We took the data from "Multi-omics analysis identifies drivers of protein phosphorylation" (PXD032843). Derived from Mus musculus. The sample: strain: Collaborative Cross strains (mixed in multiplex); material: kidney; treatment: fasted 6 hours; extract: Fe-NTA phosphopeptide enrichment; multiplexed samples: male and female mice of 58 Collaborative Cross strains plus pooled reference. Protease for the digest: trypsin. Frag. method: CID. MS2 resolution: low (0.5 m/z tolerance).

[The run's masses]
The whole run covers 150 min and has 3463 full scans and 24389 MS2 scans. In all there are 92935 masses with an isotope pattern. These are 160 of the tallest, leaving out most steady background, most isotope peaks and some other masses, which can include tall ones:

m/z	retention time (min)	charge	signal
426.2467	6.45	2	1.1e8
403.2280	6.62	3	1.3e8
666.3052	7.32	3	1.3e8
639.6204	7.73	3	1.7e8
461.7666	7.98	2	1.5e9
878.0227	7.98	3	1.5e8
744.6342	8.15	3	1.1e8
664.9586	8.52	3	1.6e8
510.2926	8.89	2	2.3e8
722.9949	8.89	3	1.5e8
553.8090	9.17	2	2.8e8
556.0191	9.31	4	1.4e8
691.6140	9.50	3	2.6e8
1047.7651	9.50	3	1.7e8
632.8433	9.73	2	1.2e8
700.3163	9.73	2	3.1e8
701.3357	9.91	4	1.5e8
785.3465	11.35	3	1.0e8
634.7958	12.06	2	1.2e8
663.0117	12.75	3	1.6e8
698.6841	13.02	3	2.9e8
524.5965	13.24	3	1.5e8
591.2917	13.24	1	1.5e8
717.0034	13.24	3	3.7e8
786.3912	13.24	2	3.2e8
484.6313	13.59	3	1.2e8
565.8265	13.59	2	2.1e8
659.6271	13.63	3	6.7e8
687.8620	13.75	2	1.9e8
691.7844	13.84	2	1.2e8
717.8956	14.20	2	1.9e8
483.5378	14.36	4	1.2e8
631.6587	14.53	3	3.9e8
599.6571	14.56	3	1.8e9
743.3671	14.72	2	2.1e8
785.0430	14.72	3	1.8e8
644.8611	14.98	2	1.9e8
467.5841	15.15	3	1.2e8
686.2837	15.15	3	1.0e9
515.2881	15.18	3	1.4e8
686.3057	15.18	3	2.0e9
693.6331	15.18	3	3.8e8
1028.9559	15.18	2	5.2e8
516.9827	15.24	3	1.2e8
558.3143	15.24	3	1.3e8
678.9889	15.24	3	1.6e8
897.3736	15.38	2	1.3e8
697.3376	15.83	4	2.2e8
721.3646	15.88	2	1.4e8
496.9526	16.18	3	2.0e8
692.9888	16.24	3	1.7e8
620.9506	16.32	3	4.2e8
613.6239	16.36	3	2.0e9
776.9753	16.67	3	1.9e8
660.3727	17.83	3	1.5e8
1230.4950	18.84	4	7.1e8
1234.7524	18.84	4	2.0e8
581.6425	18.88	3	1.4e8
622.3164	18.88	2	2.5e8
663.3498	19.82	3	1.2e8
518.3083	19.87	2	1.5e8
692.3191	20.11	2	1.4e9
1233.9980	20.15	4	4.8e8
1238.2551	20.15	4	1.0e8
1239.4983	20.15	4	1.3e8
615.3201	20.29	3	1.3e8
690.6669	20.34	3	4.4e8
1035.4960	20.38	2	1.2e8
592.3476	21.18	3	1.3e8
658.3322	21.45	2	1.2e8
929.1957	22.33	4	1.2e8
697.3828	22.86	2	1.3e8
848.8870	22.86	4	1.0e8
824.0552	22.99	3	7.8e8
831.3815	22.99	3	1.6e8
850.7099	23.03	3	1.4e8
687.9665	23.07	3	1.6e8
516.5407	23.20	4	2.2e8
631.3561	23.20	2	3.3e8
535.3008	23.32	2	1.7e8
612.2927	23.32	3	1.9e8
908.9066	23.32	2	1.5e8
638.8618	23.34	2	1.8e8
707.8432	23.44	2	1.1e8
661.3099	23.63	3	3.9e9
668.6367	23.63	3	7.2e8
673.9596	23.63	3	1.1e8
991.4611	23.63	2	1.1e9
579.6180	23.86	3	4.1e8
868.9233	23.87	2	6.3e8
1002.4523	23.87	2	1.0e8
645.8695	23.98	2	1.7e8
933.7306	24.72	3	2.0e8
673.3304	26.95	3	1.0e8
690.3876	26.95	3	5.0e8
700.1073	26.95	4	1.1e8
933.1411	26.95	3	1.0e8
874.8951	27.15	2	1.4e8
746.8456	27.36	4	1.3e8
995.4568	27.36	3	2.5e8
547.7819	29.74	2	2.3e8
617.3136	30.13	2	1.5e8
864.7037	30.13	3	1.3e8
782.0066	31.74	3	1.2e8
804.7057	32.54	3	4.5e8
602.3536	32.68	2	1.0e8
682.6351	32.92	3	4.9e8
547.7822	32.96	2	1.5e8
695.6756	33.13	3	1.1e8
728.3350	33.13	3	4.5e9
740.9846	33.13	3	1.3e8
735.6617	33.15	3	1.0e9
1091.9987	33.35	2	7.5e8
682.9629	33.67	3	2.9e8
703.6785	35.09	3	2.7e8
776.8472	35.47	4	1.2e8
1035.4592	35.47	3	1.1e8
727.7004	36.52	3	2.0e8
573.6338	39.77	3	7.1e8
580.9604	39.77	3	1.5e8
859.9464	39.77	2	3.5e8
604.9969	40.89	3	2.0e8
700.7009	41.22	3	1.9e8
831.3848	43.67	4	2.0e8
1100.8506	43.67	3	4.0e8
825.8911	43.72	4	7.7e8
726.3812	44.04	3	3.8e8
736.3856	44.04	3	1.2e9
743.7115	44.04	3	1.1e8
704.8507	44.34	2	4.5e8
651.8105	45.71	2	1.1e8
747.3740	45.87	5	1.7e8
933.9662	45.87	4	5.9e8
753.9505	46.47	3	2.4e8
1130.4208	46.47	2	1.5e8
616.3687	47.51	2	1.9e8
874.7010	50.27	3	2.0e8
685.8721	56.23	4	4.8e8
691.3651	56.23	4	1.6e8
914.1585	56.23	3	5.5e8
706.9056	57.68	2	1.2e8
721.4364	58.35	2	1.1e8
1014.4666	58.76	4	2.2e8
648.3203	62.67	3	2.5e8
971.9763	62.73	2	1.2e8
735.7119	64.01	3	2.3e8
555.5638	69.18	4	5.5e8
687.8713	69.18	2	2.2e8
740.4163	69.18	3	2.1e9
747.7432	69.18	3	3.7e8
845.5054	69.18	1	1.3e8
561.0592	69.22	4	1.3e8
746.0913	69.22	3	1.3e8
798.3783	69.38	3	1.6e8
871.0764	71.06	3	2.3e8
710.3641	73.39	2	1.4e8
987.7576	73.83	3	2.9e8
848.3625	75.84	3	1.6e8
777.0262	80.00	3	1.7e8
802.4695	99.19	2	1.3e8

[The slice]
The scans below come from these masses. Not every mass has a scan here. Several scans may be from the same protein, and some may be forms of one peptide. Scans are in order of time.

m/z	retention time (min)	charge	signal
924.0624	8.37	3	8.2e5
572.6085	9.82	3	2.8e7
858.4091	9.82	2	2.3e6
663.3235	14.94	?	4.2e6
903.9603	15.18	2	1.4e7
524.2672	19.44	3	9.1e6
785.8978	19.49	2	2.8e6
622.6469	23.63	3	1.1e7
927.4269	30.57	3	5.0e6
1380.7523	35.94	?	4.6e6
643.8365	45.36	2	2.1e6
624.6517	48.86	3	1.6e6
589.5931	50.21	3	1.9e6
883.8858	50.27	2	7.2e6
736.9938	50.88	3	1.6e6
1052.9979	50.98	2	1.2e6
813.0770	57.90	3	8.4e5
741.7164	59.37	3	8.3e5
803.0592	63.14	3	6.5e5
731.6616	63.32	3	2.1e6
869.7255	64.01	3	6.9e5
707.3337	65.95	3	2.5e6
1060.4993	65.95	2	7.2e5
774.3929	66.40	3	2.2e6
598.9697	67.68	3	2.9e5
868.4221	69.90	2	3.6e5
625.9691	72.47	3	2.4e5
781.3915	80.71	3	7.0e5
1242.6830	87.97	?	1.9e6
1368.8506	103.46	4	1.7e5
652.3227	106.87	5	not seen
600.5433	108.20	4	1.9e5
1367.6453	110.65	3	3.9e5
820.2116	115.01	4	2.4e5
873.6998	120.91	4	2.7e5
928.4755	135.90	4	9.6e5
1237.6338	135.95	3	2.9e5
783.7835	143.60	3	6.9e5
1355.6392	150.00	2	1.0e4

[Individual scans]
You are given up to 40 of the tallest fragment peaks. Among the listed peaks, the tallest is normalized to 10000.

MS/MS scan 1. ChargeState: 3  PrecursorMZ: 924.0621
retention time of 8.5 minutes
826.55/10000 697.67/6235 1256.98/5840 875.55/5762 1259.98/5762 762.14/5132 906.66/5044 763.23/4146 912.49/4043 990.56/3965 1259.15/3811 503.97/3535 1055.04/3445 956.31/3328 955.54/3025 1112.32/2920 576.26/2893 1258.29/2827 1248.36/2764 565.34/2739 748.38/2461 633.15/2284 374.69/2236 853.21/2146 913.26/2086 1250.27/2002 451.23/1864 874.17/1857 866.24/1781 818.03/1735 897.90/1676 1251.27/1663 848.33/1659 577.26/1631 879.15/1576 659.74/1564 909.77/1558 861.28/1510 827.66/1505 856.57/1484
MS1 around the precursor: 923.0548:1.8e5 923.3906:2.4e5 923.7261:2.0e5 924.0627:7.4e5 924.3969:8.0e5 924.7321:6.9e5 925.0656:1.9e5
Fragment assignments:
y1 451.23
y2 565.34
y4 861.28
y5 990.56
y7 1248.36
b2 576.26
b4 748.38
b4++ 374.69
b6++ 503.97
b9++ 697.67
b10++ 762.14
b11++ 826.55
b13++ 955.54
b3 or b8++ 633.15
First choice: (tmtpro)-RDGDEEEEEEEEES(ph)ENK(tmtpro), confident
Protein: Zinc finger E-box-binding homeobox 2 (Zeb2, Q9R0G7)

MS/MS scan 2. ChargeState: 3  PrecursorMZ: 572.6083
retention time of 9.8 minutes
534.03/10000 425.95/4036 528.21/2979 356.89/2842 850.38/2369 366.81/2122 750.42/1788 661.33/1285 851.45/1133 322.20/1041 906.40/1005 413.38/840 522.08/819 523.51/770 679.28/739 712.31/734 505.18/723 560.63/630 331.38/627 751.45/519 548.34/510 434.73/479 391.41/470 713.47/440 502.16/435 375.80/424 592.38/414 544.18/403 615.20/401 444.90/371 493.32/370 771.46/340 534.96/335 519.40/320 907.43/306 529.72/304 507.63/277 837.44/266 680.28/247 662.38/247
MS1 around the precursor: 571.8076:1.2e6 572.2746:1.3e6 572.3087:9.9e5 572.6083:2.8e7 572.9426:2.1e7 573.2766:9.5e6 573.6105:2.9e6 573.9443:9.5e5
Fragment assignments:
y3 413.38
y4 544.18
y5 615.20
y6 712.31
y6++ 356.89
y9++ 519.40
b2 505.18
b3 592.38
b4 679.28
b5 750.42
b6 837.44
b12++ 771.46
y8-H3PO4++ 434.73
b4-H2O 661.33
b7-H3PO4 906.40
b4-H2O isotope 662.38
b4 isotope 680.28
y6 isotope 713.47
b5 isotope 751.45
b7-H3PO4 isotope 907.43
First choice: (tmtpro)-TVSSASS(ph)PAMTHR, fairly confident
Protein: Anion exchange protein (Slc4a4, A7E1Z5)

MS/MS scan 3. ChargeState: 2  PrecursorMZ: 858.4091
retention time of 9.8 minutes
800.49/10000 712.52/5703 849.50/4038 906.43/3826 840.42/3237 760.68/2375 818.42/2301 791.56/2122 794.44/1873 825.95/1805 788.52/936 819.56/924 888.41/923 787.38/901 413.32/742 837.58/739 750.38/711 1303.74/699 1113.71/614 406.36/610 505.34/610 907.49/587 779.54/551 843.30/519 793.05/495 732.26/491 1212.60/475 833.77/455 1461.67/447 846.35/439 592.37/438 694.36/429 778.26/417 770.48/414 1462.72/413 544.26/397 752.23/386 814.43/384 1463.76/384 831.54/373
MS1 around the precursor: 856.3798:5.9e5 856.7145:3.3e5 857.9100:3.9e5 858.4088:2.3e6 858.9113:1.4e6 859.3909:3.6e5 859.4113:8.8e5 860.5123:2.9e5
Same neutral mass as scan 2, at another charge and at about the same time. Shared peaks include that scan's b2, b3, b5, b6, y3, y4 and y6.
Fragment assignments:
y3 413.32
y4 544.26
y6 712.52
b1 406.36
b2 505.34
b3 592.37
b5 750.38
b6 837.58
b10 1303.74
y6-H2O 694.36
y11-H3PO4 1113.71
y12-H3PO4 1212.60
b7-H3PO4 906.43
prec-H2O++ 849.50
b7-H3PO4 isotope 907.49
First choice: (tmtpro)-TVSSASS(ph)PAMTHR, confident
Protein: Anion exchange protein (Slc4a4, A7E1Z5)

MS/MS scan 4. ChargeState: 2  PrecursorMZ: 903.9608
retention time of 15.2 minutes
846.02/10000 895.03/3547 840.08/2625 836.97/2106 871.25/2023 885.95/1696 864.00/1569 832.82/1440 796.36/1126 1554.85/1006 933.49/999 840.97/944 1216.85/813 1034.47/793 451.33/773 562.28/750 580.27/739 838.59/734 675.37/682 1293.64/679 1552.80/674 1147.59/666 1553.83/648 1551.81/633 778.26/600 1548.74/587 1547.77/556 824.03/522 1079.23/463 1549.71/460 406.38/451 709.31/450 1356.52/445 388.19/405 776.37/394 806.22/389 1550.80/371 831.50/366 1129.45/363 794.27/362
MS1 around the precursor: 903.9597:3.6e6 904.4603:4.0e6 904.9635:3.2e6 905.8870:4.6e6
Fragment assignments:
y1 451.33
y2 580.27
y3 709.31
y4 796.36
y5 933.49
y6 1034.47
y7 1147.59
b1 406.38
b9 1356.52
b4-H3PO4 675.37
b5-H3PO4 776.37
b8-H3PO4 1129.45
prec-H2O++ 895.03
First choice: (tmtpro)-TSS(ph)LTHSEEK(tmtpro), leaning or (tmtpro)-TS(ph)SLTHSEEK(tmtpro), doubtful or (tmtpro)-T(ph)SSLTHSEEK(tmtpro), doubtful
The doubt is over which residue is modified.
Protein: Ran-binding protein 3 (Ranbp3, Q9CT10)

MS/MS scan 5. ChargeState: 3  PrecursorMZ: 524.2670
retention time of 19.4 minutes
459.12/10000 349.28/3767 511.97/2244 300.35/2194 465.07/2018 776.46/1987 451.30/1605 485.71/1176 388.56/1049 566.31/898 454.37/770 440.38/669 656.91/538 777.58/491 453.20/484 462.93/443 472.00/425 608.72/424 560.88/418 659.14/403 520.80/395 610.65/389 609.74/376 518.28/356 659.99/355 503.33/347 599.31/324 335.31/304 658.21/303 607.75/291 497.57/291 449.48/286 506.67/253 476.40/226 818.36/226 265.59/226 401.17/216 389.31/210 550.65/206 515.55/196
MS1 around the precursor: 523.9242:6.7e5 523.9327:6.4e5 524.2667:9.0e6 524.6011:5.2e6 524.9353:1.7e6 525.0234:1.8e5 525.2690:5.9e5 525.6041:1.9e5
Fragment assignments:
y1 451.30
y2 566.31
y4 776.46
y4++ 388.56
b5++ 503.33
b6++ 560.88
b3-H3PO4++ 349.28
b5-H3PO4++ 454.37
b6-H3PO4++ 511.97
y4 isotope 777.58
First choice: (tmtpro)-S(ph)RS(ph)PLDK(tmtpro), fairly confident
Protein: RNA-binding protein 15 (Rbm15, Q0VBL3)

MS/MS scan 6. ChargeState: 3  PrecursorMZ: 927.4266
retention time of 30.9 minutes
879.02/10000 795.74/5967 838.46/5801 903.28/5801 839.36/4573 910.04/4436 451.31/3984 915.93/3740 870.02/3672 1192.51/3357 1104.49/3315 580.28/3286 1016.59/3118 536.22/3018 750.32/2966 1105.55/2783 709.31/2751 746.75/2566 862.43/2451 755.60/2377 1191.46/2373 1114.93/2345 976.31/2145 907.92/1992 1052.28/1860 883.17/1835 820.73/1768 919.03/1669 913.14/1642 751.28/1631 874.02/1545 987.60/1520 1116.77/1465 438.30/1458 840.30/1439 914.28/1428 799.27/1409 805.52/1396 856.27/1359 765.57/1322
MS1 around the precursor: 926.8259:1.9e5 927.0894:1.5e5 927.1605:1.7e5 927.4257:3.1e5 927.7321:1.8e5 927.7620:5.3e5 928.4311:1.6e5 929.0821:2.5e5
Fragment assignments:
y1 451.31
y2 580.28
y3 709.31
y4 838.46
y10++ 746.75
y11++ 795.74
y14++ 903.28
b5 750.32
b7 976.31
b9 1104.49
b10 1191.46
b18-H3PO4++ 987.60
y19++ or b20-H3PO4++ 1116.77
b5 isotope 751.28
b9 isotope 1105.55
First choice: (tmtpro)-DEGGSPEGASPSTAS(ph)EVEEEK(tmtpro), tentative or (tmtpro)-DEGGSPEGASPST(ph)ASEVEEEK(tmtpro), doubtful or (tmtpro)-DEGGSPEGASPS(ph)TASEVEEEK(tmtpro), doubtful or (tmtpro)-DEGGSPEGAS(ph)PSTASEVEEEK(tmtpro), doubtful
The doubt is over which residue is modified.
Protein: Patatin-like phospholipase domain-containing protein 6 (Pnpla6, Q3TRM4)

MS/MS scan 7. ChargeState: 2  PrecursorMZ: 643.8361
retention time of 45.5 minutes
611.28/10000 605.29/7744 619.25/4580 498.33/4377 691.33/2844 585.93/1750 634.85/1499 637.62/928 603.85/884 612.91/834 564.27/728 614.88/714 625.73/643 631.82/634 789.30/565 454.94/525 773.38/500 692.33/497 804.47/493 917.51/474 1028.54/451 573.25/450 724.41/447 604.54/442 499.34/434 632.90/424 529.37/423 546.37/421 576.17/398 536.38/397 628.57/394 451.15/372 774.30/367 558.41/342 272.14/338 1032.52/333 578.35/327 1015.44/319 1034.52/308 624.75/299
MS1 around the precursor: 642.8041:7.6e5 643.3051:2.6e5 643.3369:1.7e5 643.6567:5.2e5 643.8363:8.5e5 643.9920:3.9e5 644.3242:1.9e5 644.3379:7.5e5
Fragment assignments:
y2 272.14
y4 498.33
b2 573.25
b4 789.30
b6 1015.44
b3-H3PO4 576.17
b4-H3PO4 691.33
b5-H3PO4 804.47
b6-H3PO4 917.51
prec-H2O++ 634.85
y4 isotope 499.34
b4-H3PO4 isotope 692.33
First choice: (tmtpro)-S(ph)TTDLLPR, leaning or (tmtpro)-ST(ph)TDLLPR, doubtful or (tmtpro)-STT(ph)DLLPR, doubtful
The doubt is over which residue is modified.
Protein: Serine/threonine-protein kinase D2 (Prkd2, Q8BZ03)

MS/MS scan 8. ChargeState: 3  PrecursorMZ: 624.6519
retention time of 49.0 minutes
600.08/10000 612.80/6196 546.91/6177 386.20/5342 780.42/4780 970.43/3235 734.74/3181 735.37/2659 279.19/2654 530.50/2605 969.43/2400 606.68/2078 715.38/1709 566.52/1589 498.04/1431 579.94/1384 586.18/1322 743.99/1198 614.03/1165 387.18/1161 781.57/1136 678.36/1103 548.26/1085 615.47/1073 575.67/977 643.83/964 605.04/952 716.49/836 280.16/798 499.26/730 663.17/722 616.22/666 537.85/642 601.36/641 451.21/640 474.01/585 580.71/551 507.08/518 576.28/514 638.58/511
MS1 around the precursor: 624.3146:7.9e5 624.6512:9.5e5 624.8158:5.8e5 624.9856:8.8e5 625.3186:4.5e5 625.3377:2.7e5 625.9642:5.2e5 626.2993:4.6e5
Fragment assignments:
y4 386.20
y6 586.18
y7 715.38
y10++ 546.91
b5 780.42
b9++ 643.83
b11++ 743.99
y10-H2O++ 537.85
b7-H3PO4++ 474.01
b8-H3PO4++ 530.50
b10-H3PO4++ 638.58
b10-H2O++ 678.36
b11-H2O++ 734.74
y10-H3PO4++ or y9++ 498.04
y4 isotope 387.18
y7 isotope 716.49
b5 isotope 781.57
First choice: (tmtpro)-TISSSPS(ph)IESLPGGR, leaning or (tmtpro)-TISSS(ph)PSIESLPGGR, doubtful
The doubt is over which residue is modified.
Protein: TBC1 domain family member 5 (Tbc1d5, Q80XQ2)

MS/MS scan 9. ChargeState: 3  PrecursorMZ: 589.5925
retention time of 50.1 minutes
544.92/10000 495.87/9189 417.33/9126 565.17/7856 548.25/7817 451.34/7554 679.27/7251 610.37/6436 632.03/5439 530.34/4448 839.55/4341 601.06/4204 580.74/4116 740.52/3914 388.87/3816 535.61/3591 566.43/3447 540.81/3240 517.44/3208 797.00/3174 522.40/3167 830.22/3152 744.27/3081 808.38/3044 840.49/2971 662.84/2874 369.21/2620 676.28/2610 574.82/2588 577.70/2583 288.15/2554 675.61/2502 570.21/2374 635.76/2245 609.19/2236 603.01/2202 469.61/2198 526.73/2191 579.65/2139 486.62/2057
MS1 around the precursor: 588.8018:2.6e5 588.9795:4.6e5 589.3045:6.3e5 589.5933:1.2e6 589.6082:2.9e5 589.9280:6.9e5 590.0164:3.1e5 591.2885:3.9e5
Fragment assignments:
y2 288.15
y3 417.33
y4 548.25
y5 679.27
y6 808.38
y7++ 469.61
y8++ 526.73
y9++ 570.21
b7++ 544.92
b8++ 610.37
b9++ 675.61
b10++ 740.52
b11++ 797.00
b3-H3PO4 530.34
b7-H3PO4++ 495.87
First choice: (tmtpro)-GS(ph)VSDEEMMELR, fairly confident
Protein: Plastin-2 (Lcp1, Q61233)

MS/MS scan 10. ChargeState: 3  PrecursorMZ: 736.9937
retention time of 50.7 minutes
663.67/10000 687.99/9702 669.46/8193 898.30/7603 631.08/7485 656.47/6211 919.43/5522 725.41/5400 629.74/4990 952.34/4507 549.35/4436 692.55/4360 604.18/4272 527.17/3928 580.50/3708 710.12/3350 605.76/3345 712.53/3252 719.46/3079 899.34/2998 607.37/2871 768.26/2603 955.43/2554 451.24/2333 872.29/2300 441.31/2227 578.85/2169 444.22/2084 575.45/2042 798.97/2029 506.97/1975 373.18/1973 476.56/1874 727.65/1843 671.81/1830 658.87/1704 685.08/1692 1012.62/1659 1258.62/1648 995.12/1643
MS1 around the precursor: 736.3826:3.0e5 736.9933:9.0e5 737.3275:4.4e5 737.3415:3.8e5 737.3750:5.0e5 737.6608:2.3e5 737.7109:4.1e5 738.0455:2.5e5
Fragment assignments:
y4 768.26
y9++ 656.47
b3 604.18
b5 898.30
b6 955.43
b7 1012.62
b7++ 506.97
b8++ 580.50
b12++ 995.12
y6-H3PO4 952.34
y6-H3PO4++ 476.56
y8-H3PO4++ 578.85
y9-H3PO4++ 607.37
b5 isotope 899.34
First choice: (tmtpro)-LADMYGGM(ox)DS(ph)DK(tmtpro)DS, fairly confident
Protein: Cadherin-6 (Cdh6, P97326)

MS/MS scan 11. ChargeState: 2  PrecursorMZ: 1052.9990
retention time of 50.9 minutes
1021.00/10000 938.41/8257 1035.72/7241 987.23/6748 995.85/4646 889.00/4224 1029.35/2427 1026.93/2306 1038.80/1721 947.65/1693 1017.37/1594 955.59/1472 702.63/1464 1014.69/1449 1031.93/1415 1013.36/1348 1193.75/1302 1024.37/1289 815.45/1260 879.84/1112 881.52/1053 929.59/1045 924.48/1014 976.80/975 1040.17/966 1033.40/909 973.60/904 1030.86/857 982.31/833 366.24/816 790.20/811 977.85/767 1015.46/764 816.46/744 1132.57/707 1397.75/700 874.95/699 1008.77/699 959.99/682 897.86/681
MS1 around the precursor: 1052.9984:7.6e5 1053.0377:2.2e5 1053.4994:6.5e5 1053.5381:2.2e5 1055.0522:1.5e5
Fragment assignments: nothing assigned
First choice: unassigned

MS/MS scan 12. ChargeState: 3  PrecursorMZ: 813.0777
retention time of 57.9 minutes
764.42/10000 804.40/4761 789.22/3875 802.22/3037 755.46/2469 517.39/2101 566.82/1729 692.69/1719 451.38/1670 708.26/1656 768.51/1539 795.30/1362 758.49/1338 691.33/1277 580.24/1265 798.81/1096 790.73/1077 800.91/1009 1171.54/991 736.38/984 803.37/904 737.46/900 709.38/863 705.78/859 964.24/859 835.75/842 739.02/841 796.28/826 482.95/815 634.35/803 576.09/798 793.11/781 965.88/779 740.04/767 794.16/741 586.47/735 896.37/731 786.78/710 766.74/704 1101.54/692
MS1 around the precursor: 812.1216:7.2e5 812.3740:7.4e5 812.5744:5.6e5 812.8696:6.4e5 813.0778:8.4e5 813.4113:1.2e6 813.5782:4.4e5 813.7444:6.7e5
Fragment assignments:
y1 451.38
y2 580.24
y3 708.26
y6++ 517.39
y11++ 786.78
b4 736.38
b6 964.24
b8++ 576.09
y3-NH3 691.33
y12-H3PO4++ 802.22
b8-H2O++ 566.82
b12-H3PO4++ 766.74
y3 isotope 709.38
First choice: (tmtpro)-SC(cam)LAEVSVSS(ph)PEVQEK(tmtpro), tentative or (tmtpro)-SC(cam)LAEVS(ph)VSSPEVQEK(tmtpro), doubtful or (tmtpro)-SC(cam)LAEVSVS(ph)SPEVQEK(tmtpro), doubtful
The doubt is over which residue is modified.
Protein: Homeobox protein Hox-D10 (Hoxd10, P28359)

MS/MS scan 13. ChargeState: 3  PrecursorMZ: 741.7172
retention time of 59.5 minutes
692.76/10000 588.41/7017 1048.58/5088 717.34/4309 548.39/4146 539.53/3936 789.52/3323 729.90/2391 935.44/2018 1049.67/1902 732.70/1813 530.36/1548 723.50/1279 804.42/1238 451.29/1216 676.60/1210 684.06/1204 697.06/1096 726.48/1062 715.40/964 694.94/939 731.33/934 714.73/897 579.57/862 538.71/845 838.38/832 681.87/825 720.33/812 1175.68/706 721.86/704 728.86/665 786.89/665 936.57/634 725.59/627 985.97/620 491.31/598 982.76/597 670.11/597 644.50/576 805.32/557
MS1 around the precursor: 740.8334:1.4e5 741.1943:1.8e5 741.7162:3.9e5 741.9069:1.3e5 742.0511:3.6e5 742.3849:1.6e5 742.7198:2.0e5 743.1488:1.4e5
Fragment assignments:
y1 451.29
y2 548.39
y3 715.40
y7 1175.68
y7++ 588.41
b5 804.42
b6 935.44
b7 1048.58
y2-H2O 530.36
y7-H3PO4++ 539.53
b12-H3PO4++ 789.52
b12++ or b13-H3PO4++ 838.38
b5 isotope 805.32
b6 isotope 936.57
b7 isotope 1049.67
First choice: (tmtpro)-AEEGLMLPPHES(ph)PK(tmtpro), confident
Protein: Isoform Alpha of Nectin-2 (Nectin2, P32507-2) (or a close relative)

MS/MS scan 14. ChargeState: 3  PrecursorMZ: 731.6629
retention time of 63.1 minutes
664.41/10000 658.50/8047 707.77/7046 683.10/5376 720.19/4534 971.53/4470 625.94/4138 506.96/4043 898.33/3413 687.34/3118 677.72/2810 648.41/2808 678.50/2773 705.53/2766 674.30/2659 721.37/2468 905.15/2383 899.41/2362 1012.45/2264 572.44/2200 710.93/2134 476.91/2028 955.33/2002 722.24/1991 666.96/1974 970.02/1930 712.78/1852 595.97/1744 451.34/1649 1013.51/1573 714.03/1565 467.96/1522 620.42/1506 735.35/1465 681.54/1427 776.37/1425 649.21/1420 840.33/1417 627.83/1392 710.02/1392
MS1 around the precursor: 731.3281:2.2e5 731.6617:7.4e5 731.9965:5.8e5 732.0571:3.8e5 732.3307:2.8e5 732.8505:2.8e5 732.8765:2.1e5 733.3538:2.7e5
Against scan 10, the neutral mass is about 15.99 Da lighter. The peaks in common include scan 10's b5, b6, b7 and b7++. Moved by the same mass, divided by the ion's charge: that scan's b8++ to 572.44, y9++ to 648.41.
Fragment assignments:
y9++ 648.41
b4 735.35
b5 898.33
b6 955.33
b7 1012.45
b7++ 506.96
b8++ 572.44
b10-H3PO4++ 664.41
b5 isotope 899.41
b7 isotope 1013.51
First choice: (tmtpro)-LADMYGGMDS(ph)DK(tmtpro)DS, fairly confident or (tmtpro)-LADMYGGMDSDK(tmtpro)DS(ph), doubtful
The doubt is over which residue is modified.
Protein: Cadherin-6 (Cdh6, P97326)

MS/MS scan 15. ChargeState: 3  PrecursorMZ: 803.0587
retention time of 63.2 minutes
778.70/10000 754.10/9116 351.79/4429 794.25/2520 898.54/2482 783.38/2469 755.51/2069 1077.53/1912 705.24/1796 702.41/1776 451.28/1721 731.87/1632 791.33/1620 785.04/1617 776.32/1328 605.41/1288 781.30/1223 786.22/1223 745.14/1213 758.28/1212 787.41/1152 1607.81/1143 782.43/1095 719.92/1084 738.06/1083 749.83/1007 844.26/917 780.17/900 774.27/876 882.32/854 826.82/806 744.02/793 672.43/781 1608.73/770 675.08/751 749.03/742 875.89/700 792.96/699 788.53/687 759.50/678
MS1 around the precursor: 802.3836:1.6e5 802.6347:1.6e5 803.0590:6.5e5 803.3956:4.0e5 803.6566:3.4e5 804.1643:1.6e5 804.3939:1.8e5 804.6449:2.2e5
Fragment assignments:
y1 451.28
y3 605.41
y4 702.41
y4++ 351.79
y11++ 755.51
b5 898.54
b9-H2O++ 675.08
b11-H3PO4++ 754.10
b12-H3PO4 1607.81
b12-H2O++ 844.26
b12-H3PO4 isotope 1608.73
First choice: (tmtpro)-TDS(ph)PLPLEEAS(ph)TPPGK(tmtpro), tentative or (tmtpro)-TDS(ph)PLPLEEAST(ph)PPGK(tmtpro), doubtful
The doubt is over which residue is modified.
Protein: Transmembrane protein 115 (Tmem115, Q9WUH1)

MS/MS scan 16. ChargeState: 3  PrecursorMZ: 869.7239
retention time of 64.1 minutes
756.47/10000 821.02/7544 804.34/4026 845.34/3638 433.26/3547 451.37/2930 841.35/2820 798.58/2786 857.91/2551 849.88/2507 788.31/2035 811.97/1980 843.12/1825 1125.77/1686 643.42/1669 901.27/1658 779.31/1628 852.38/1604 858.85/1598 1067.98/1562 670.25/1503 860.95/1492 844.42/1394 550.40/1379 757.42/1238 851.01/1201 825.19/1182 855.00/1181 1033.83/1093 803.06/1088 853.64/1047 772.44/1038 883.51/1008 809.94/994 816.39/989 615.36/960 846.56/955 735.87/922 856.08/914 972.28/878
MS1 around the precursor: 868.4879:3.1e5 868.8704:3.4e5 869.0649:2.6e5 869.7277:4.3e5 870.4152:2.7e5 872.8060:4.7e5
Fragment assignments:
y6 670.25
y8 844.42
y9 901.27
y9++ 451.37
y16++ 803.06
y17++ 853.64
y21++ 1067.98
y22++ 1125.77
b7 788.31
y17-H3PO4++ 804.34
First choice: (ac)-TTLDSNNNTGGVITYIGSSGSS(ph)PSR, tentative or (ac)-TTLDSNNNTGGVITYIGSSGS(ph)SPSR, doubtful or (ac)-TTLDSNNNTGGVITYIGSSGSSPS(ph)R, doubtful
The doubt is over which residue is modified.
Protein: Nuclear receptor subfamily 1 group D member 1 (Nr1d1, Q3UV55)

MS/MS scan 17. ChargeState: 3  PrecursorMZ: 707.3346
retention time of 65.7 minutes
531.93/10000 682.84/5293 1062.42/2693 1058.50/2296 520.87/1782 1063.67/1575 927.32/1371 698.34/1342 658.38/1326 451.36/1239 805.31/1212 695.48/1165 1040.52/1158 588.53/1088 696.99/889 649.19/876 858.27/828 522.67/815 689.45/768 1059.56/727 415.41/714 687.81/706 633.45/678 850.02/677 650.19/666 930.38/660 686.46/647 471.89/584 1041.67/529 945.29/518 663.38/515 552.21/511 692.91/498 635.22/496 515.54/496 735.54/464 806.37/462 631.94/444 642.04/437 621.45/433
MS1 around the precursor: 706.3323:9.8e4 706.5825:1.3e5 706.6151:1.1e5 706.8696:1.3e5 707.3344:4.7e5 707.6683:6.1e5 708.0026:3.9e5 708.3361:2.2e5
Fragment assignments:
y7 805.31
y9 1062.42
y9++ 531.93
y10++ 588.53
y11++ 631.94
b5 858.27
b6 945.29
b7 1058.50
b9++ 658.38
y9-H2O++ 522.67
b6-H2O 927.32
b7-H2O 1040.52
b9-H2O++ 649.19
b11-H3PO4++ 695.48
y7 isotope 806.37
b7-H2O isotope 1041.67
b7 isotope 1059.56
First choice: (tmtpro)-LGS(ph)SESLPC(cam)TAEELSR, tentative or (tmtpro)-LGSS(ph)ESLPC(cam)TAEELSR, doubtful
The doubt is over which residue is modified.
Protein: Serine/threonine-protein kinase D2 (Prkd2, Q8BZ03)

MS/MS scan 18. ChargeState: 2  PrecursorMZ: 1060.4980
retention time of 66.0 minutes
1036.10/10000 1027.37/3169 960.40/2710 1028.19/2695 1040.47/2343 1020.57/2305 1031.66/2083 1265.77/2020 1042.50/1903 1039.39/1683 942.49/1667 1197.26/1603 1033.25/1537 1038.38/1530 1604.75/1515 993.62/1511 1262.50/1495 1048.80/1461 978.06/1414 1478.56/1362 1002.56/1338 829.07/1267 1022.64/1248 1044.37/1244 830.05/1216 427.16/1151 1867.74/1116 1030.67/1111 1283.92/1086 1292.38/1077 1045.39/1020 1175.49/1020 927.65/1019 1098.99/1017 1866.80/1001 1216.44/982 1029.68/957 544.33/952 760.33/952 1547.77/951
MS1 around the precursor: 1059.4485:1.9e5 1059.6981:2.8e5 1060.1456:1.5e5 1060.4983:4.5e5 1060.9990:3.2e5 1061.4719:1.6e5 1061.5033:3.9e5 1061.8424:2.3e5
Fragment assignments:
y10 1175.49
y11 1262.50
y13 1478.56
y14-H3PO4 1547.77
y15-H3PO4 1604.75
b3-H3PO4 544.33
b5-H3PO4 760.33
b7-H3PO4 960.40
b7-H2O 1040.47
a7 1030.67
First choice: (tmtpro)-LGS(ph)SESLPC(cam)TAEELSR, fairly confident or (tmtpro)-LGSS(ph)ESLPC(cam)TAEELSR, doubtful
The doubt is over which residue is modified.
Protein: Serine/threonine-protein kinase D2 (Prkd2, Q8BZ03)

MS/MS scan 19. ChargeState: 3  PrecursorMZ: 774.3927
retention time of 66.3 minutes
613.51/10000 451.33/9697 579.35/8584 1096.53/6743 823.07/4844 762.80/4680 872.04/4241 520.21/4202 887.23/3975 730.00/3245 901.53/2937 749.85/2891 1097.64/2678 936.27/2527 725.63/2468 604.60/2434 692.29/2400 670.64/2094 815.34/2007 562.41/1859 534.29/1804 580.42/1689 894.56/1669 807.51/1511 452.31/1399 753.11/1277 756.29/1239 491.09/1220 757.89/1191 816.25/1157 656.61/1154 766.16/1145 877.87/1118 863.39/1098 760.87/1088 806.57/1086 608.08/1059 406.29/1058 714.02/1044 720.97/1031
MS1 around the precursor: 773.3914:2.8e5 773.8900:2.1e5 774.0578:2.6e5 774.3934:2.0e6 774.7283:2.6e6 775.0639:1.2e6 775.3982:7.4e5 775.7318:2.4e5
Fragment assignments:
y1 451.33
y2 579.35
y4 807.51
y5 894.56
y8++ 613.51
y10++ 720.97
y13++ 901.53
b1 406.29
b2 520.21
b7 1096.53
b11++ 757.89
b12++ 815.34
b13++ 872.04
b14++ 936.27
y2-NH3 562.41
b12-H2O++ 806.57
b13-H3PO4++ 823.07
b14-H3PO4++ 887.23
y9++ or b9++ 670.64
y1 isotope 452.31
y2 isotope 580.42
b7 isotope 1097.64
First choice: (tmtpro)-TNPS(ph)PTNPFSSDLQK(tmtpro), fairly confident
Protein: Protein numb homolog (Numb, Q9QZS3)

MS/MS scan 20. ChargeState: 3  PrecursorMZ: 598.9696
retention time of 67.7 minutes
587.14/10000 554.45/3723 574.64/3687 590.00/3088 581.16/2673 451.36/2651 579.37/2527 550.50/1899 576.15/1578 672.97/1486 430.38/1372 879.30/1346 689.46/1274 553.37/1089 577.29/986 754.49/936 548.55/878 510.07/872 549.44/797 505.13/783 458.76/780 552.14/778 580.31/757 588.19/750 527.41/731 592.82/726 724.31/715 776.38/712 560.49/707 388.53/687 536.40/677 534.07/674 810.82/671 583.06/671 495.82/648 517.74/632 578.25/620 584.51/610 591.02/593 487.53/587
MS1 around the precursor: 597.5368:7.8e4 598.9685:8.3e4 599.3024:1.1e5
Fragment assignments:
y3 451.36
y8++ 510.07
b3 576.15
b5 776.38
b10++ 672.97
b11++ 754.49
b6-H3PO4++ 430.38
b7-H3PO4++ 458.76
b4 or y12++ 689.46
First choice: (tmtpro)-LSALST(ph)GSNEYLR, leaning or (tmtpro)-LSALSTGS(ph)NEYLR, doubtful or (tmtpro)-LSALS(ph)TGSNEYLR, doubtful
The doubt is over which residue is modified.
Protein: Mitogen-activated protein kinase kinase kinase 5 (Map3k5, O35099)

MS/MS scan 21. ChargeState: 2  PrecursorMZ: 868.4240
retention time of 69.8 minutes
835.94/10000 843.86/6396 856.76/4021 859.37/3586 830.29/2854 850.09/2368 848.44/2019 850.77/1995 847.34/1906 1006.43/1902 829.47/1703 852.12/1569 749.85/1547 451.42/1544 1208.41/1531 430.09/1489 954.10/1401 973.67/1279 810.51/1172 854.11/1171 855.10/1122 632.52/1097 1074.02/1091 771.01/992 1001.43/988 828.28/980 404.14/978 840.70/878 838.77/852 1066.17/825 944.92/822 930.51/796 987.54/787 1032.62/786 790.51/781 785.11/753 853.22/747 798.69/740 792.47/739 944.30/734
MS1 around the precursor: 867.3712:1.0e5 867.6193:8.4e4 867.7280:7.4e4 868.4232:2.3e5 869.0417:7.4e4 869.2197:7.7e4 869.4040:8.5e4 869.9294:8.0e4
Fragment assignments: nothing assigned
First choice: unidentified

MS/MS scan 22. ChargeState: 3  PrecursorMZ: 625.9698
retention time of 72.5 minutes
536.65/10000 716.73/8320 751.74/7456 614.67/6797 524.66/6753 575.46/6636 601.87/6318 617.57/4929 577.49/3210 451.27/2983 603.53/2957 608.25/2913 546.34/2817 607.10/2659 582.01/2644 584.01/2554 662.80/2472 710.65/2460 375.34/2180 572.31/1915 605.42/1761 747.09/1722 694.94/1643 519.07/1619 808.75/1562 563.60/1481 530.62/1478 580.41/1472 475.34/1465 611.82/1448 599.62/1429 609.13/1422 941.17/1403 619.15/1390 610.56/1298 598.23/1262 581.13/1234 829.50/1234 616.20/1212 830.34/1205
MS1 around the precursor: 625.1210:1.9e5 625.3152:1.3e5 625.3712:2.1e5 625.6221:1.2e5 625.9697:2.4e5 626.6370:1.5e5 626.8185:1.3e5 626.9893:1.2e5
Fragment assignments:
y3 375.34
y6 716.73
y7 829.50
y9++ 536.65
y10++ 580.41
b7++ 524.66
b10++ 694.94
b11++ 751.74
b7-H3PO4++ 475.34
First choice: (tmtpro)-S(ph)GGMSNELNNIISR, tentative or (tmtpro)-SGGMS(ph)NELNNIISR, tentative
The doubt is over which residue is modified.
Protein: ATP-citrate synthase (Acly, Q3V117)

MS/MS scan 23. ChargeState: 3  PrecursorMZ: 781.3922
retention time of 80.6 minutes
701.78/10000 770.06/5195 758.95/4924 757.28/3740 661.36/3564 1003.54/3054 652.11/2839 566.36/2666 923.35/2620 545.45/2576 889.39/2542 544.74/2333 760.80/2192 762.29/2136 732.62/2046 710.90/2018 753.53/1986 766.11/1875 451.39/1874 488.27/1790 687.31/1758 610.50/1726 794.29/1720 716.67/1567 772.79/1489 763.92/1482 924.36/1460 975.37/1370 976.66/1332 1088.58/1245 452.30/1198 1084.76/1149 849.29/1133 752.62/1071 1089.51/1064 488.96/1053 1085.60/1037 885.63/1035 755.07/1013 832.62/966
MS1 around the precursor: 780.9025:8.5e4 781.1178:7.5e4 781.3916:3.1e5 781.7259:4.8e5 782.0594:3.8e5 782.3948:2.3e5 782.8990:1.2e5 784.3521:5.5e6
Fragment assignments:
y4 566.36
y6 794.29
y7 923.35
b7 975.37
b8 1088.58
b9++ 610.50
b14++ 889.39
b17++ 1084.76
b13++ or y15-H2O++ 832.62
y7 isotope 924.36
b8 isotope 1089.51
First choice: (tmtpro)-DIQEAGGIMTVEDLNNYR, fairly confident
Protein: Glutathione hydrolase 1 proenzyme (Ggt1, Q60928)

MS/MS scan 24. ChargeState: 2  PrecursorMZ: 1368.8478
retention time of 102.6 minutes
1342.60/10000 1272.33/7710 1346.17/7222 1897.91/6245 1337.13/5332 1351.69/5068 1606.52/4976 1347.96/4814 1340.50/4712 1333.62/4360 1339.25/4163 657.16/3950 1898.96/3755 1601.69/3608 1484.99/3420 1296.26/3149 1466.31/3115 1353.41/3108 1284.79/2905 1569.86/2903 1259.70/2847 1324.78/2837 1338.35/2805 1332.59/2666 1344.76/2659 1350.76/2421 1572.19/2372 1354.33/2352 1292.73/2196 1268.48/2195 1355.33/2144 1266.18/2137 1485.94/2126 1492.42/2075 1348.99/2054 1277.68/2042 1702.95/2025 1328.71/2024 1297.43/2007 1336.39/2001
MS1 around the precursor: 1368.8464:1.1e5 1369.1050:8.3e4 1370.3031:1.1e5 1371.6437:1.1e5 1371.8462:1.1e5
Fragment assignments: nothing assigned
First choice: unknown

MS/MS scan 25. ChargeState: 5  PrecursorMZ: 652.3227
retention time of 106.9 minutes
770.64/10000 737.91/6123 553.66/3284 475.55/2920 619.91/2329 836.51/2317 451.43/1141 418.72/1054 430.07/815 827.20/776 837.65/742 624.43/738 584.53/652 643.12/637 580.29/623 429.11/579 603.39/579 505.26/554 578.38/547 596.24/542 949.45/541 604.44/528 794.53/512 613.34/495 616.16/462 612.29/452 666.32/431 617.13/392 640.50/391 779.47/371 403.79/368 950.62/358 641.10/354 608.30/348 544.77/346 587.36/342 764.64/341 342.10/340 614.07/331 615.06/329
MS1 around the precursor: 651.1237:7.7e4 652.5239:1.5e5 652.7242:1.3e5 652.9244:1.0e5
Fragment assignments:
y1 451.43
y2 580.29
y8++ 619.91
y17+++ 770.64
b3 666.32
b4 779.47
b5 836.51
b5++ 418.72
b6 949.45
b6++ 475.55
y16+++ or y17-H3PO4+++ 737.91
b5 isotope 837.65
b6 isotope 950.62
First choice: (tmtpro)-TLFLGIPDENFEDHSAPPS(ph)PEEK(tmtpro), fairly confident or (tmtpro)-TLFLGIPDENFEDHS(ph)APPSPEEK(tmtpro), doubtful
The doubt is over which residue is modified.
Protein: Mitogen-activated protein kinase kinase kinase 5 (Map3k5, O35099)

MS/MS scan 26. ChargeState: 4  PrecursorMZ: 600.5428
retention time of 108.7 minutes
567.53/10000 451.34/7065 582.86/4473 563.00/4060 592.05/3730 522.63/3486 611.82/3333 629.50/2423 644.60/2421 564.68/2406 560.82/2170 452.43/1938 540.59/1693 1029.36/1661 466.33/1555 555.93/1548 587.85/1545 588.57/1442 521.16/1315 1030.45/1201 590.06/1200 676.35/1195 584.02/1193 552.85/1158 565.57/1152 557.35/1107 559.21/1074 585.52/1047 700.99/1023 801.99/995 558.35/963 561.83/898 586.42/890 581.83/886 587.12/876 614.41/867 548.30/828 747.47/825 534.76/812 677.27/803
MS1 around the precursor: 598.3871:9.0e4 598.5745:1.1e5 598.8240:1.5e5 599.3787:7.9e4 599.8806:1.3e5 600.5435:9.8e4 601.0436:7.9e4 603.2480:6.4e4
Fragment assignments:
y1 451.34
y8++ 564.68
y9++ 629.50
b3 676.35
b4 747.47
b6 1029.36
b9++ 700.99
b11++ 801.99
y1 isotope 452.43
b6 isotope 1030.45
First choice: (tmtpro)-EELAS(ph)DLEEMATSSAK(tmtpro), fairly confident
Protein: Nucleolar protein 56 (Nop56, Q9D6Z1)

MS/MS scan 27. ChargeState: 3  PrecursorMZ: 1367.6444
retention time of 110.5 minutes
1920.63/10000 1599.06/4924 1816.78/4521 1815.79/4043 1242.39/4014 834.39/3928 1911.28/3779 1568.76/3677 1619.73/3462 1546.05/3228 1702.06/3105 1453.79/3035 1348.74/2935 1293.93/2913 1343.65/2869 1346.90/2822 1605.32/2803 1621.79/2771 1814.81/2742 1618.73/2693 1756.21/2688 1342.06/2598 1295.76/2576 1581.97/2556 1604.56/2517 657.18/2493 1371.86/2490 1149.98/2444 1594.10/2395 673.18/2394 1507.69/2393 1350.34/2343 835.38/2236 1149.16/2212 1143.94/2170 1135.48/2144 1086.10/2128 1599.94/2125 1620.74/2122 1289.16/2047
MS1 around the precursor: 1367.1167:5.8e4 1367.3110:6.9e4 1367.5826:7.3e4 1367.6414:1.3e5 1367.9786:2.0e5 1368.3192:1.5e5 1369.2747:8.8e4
Fragment assignments: nothing assigned
First choice: unassigned

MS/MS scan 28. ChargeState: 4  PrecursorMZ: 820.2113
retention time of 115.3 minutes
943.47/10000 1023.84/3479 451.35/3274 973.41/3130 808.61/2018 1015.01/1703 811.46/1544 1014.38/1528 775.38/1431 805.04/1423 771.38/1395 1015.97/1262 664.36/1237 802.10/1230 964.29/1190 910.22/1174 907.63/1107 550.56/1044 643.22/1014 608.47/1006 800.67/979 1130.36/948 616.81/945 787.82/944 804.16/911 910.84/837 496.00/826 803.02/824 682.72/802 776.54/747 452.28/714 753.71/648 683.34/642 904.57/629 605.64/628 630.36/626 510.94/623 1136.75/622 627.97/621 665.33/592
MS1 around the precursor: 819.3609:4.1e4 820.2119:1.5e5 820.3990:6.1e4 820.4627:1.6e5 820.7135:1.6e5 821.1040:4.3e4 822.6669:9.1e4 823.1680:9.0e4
Fragment assignments:
y1 451.35
y2 550.56
y3 664.36
b3 907.63
b12++ 973.41
b13++ 1023.84
b15++ 1136.75
y4-NH3 775.38
b12-H2O++ 964.29
y1 isotope 452.28
y3 isotope 665.33
First choice: (tmtpro)-GK(tmtpro)LTPS(ph)PVDFTITPETLQNVK(tmtpro), doubtful or (tmtpro)-GK(tmtpro)LT(ph)PSPVDFTITPETLQNVK(tmtpro), doubtful or (tmtpro)-GK(tmtpro)LTPSPVDFTIT(ph)PETLQNVK(tmtpro), doubtful or (tmtpro)-GK(tmtpro)LTPSPVDFT(ph)ITPETLQNVK(tmtpro), doubtful
The doubt is over which residue is modified.
Protein: Vacuolar protein sorting-associated protein 26C (Vps26c, O35075)

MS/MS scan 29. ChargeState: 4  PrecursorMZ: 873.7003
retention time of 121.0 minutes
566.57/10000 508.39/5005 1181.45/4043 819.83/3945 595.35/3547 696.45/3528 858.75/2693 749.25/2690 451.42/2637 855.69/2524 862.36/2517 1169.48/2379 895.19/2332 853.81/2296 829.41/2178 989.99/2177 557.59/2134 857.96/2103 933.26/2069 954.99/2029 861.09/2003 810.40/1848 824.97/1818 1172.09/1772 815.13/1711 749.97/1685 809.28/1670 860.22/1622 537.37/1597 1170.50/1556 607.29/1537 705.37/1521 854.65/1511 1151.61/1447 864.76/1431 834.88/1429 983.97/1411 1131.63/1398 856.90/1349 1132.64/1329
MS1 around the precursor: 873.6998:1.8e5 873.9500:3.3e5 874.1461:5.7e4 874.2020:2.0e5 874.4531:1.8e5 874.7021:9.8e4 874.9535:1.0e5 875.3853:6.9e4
Fragment assignments:
y1 451.42
y2 508.39
y3 595.35
y4 696.45
y5 809.28
y9 1131.63
y9++ 566.57
y16++ 954.99
b4 705.37
b8 1169.48
b19++ 1181.45
b8-H2O 1151.61
b19-H2O++ 1172.09
b8 isotope 1170.50
First choice: (tmtpro)-TEAVS(ph)PTVSQLSAVFENSEPPGALTSGK(tmtpro), leaning or (tmtpro)-TEAVSPTVS(ph)QLSAVFENSEPPGALTSGK(tmtpro), doubtful
The doubt is over which residue is modified.
Protein: Neurabin-1 (Ppp1r9a, H3BJD6), if the peptide is right

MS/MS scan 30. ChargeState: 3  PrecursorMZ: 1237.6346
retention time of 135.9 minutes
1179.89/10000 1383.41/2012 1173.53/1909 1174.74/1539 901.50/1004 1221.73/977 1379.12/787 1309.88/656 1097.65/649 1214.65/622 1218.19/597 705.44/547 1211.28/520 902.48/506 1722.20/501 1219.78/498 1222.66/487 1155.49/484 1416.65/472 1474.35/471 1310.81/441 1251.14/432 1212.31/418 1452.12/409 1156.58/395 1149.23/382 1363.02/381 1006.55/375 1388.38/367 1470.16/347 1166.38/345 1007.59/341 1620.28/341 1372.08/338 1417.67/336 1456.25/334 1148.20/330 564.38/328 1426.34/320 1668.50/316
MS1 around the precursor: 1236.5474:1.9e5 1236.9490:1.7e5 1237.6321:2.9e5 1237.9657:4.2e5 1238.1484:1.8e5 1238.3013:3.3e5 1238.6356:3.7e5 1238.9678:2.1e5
Fragment assignments:
y6 1006.55
y7 1173.53
y10 1416.65
y20++ 1251.14
b4 705.44
b6 901.50
b8 1097.65
b10 1309.88
b19++ 1148.20
y7-H2O 1155.49
b21-H2O++ 1211.28
b6 isotope 902.48
b10 isotope 1310.81
y10 isotope 1417.67
First choice: (tmtpro)-SISLPVPVLVEDTSSSSEYGSVS(ph)PDTELK(tmtpro), fairly confident
Protein: Mitogen-activated protein kinase kinase kinase 5 (Map3k5, O35099)

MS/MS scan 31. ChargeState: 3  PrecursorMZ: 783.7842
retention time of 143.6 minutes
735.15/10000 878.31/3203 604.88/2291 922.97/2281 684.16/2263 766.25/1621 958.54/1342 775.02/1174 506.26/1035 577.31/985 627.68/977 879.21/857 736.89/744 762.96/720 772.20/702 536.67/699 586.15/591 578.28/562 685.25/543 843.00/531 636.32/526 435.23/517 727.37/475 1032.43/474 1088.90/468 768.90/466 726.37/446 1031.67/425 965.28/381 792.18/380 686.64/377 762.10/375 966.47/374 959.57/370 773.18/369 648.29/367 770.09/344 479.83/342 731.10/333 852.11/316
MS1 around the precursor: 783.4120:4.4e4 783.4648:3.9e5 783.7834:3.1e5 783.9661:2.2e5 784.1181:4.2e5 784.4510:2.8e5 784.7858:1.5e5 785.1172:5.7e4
Fragment assignments:
y3 435.23
y4 506.26
y5 577.31
y6 648.29
y8 878.31
b6 958.54
b15++ 922.97
b17++ 1031.67
b9-H2O++ 627.68
b10-H2O++ 684.16
y8 isotope 879.21
b6 isotope 959.57
First choice: (tmtpro)-QLALEVIVTLSETAAAM(ox)LR, fairly confident
Protein: Importin-5 (Ipo5, Q8BKC5)

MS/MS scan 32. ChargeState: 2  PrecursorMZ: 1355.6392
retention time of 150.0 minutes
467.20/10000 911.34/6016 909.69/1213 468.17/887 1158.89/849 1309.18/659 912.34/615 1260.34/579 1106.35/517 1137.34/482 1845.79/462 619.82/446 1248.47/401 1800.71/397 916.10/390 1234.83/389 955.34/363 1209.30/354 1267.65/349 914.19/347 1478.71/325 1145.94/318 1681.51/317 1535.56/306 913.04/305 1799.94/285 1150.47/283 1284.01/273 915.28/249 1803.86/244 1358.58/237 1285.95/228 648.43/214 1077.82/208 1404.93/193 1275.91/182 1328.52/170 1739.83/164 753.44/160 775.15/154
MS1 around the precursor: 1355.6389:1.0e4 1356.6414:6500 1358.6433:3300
Fragment assignments: nothing assigned
First choice: none found

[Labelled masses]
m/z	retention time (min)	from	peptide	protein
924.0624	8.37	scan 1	(tmtpro)-RDGDEEEEEEEEES(ph)ENK(tmtpro)	Zeb2
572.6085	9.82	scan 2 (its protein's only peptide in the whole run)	(tmtpro)-TVSSASS(ph)PAMTHR	Slc4a4 (rests on one peptide)
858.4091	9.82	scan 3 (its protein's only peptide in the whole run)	(tmtpro)-TVSSASS(ph)PAMTHR	Slc4a4 (rests on one peptide)
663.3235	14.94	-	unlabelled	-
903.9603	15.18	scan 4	(tmtpro)-TSS(ph)LTHSEEK(tmtpro) (site uncertain)	Ranbp3
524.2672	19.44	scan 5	(tmtpro)-S(ph)RS(ph)PLDK(tmtpro)	Rbm15
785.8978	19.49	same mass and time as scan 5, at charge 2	(tmtpro)-S(ph)RS(ph)PLDK(tmtpro)	Rbm15
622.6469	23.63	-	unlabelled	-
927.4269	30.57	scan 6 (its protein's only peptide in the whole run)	(tmtpro)-DEGGSPEGASPSTAS(ph)EVEEEK(tmtpro) (site uncertain)	Pnpla6 (rests on one peptide)
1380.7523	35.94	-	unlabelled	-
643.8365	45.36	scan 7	(tmtpro)-S(ph)TTDLLPR (site uncertain)	Prkd2
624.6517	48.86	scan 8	(tmtpro)-TISSSPS(ph)IESLPGGR (site uncertain)	Tbc1d5
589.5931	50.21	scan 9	(tmtpro)-GS(ph)VSDEEMMELR	Lcp1
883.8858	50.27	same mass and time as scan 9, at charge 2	(tmtpro)-GS(ph)VSDEEMMELR	Lcp1
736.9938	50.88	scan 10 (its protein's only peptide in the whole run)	(tmtpro)-LADMYGGM(ox)DS(ph)DK(tmtpro)DS	Cdh6 (rests on one peptide)
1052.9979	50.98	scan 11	unlabelled	-
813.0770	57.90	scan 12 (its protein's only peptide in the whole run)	(tmtpro)-SC(cam)LAEVSVSS(ph)PEVQEK(tmtpro) (site uncertain)	Hoxd10 (rests on one peptide)
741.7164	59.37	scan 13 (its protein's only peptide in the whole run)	(tmtpro)-AEEGLMLPPHES(ph)PK(tmtpro)	Nectin2 (or a close relative) (rests on one peptide)
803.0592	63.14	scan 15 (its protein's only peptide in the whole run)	(tmtpro)-TDS(ph)PLPLEEAS(ph)TPPGK(tmtpro) (site uncertain)	Tmem115 (rests on one peptide)
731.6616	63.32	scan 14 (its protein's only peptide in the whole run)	(tmtpro)-LADMYGGMDS(ph)DK(tmtpro)DS (site uncertain)	Cdh6 (rests on one peptide)
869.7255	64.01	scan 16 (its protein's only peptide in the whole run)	(ac)-TTLDSNNNTGGVITYIGSSGSS(ph)PSR (site uncertain)	Nr1d1 (rests on one peptide)
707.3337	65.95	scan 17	(tmtpro)-LGS(ph)SESLPC(cam)TAEELSR (site uncertain)	Prkd2
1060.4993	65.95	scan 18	(tmtpro)-LGS(ph)SESLPC(cam)TAEELSR (site uncertain)	Prkd2
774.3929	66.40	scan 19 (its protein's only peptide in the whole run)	(tmtpro)-TNPS(ph)PTNPFSSDLQK(tmtpro)	Numb (rests on one peptide)
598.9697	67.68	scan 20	(tmtpro)-LSALST(ph)GSNEYLR (site uncertain)	Map3k5
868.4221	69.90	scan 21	unlabelled	-
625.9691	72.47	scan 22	(tmtpro)-S(ph)GGMSNELNNIISR (site uncertain)	Acly
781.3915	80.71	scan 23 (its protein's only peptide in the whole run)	(tmtpro)-DIQEAGGIMTVEDLNNYR	Ggt1 (rests on one peptide)
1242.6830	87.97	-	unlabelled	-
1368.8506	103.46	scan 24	unlabelled	-
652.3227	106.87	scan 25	(tmtpro)-TLFLGIPDENFEDHSAPPS(ph)PEEK(tmtpro) (site uncertain)	Map3k5
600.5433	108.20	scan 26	(tmtpro)-EELAS(ph)DLEEMATSSAK(tmtpro)	Nop56
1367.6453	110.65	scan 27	unlabelled	-
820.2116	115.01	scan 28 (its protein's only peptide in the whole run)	(tmtpro)-GK(tmtpro)LTPS(ph)PVDFTITPETLQNVK(tmtpro) (site uncertain)	Vps26c (rests on one peptide)
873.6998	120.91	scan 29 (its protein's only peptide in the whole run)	(tmtpro)-TEAVS(ph)PTVSQLSAVFENSEPPGALTSGK(tmtpro) (uncertain)	Ppp1r9a, if the peptide is right (rests on one peptide)
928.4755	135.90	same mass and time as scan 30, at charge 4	(tmtpro)-SISLPVPVLVEDTSSSSEYGSVS(ph)PDTELK(tmtpro)	Map3k5
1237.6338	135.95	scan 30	(tmtpro)-SISLPVPVLVEDTSSSSEYGSVS(ph)PDTELK(tmtpro)	Map3k5
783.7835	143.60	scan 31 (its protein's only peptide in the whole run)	(tmtpro)-QLALEVIVTLSETAAAM(ox)LR	Ipo5 (rests on one peptide)
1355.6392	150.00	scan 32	unlabelled	-

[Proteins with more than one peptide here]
- Scans 7, 17 and 18: 2 peptides of Serine/threonine-protein kinase D2 (Prkd2, Q8BZ03). These scans cover residues 209-232 of its 875 residues.
- Scans 20, 25 and 30: 3 peptides of Mitogen-activated protein kinase kinase kinase 5 (Map3k5, O35099). These scans cover residues 958-999 and 1022-1044 of its 1380 residues.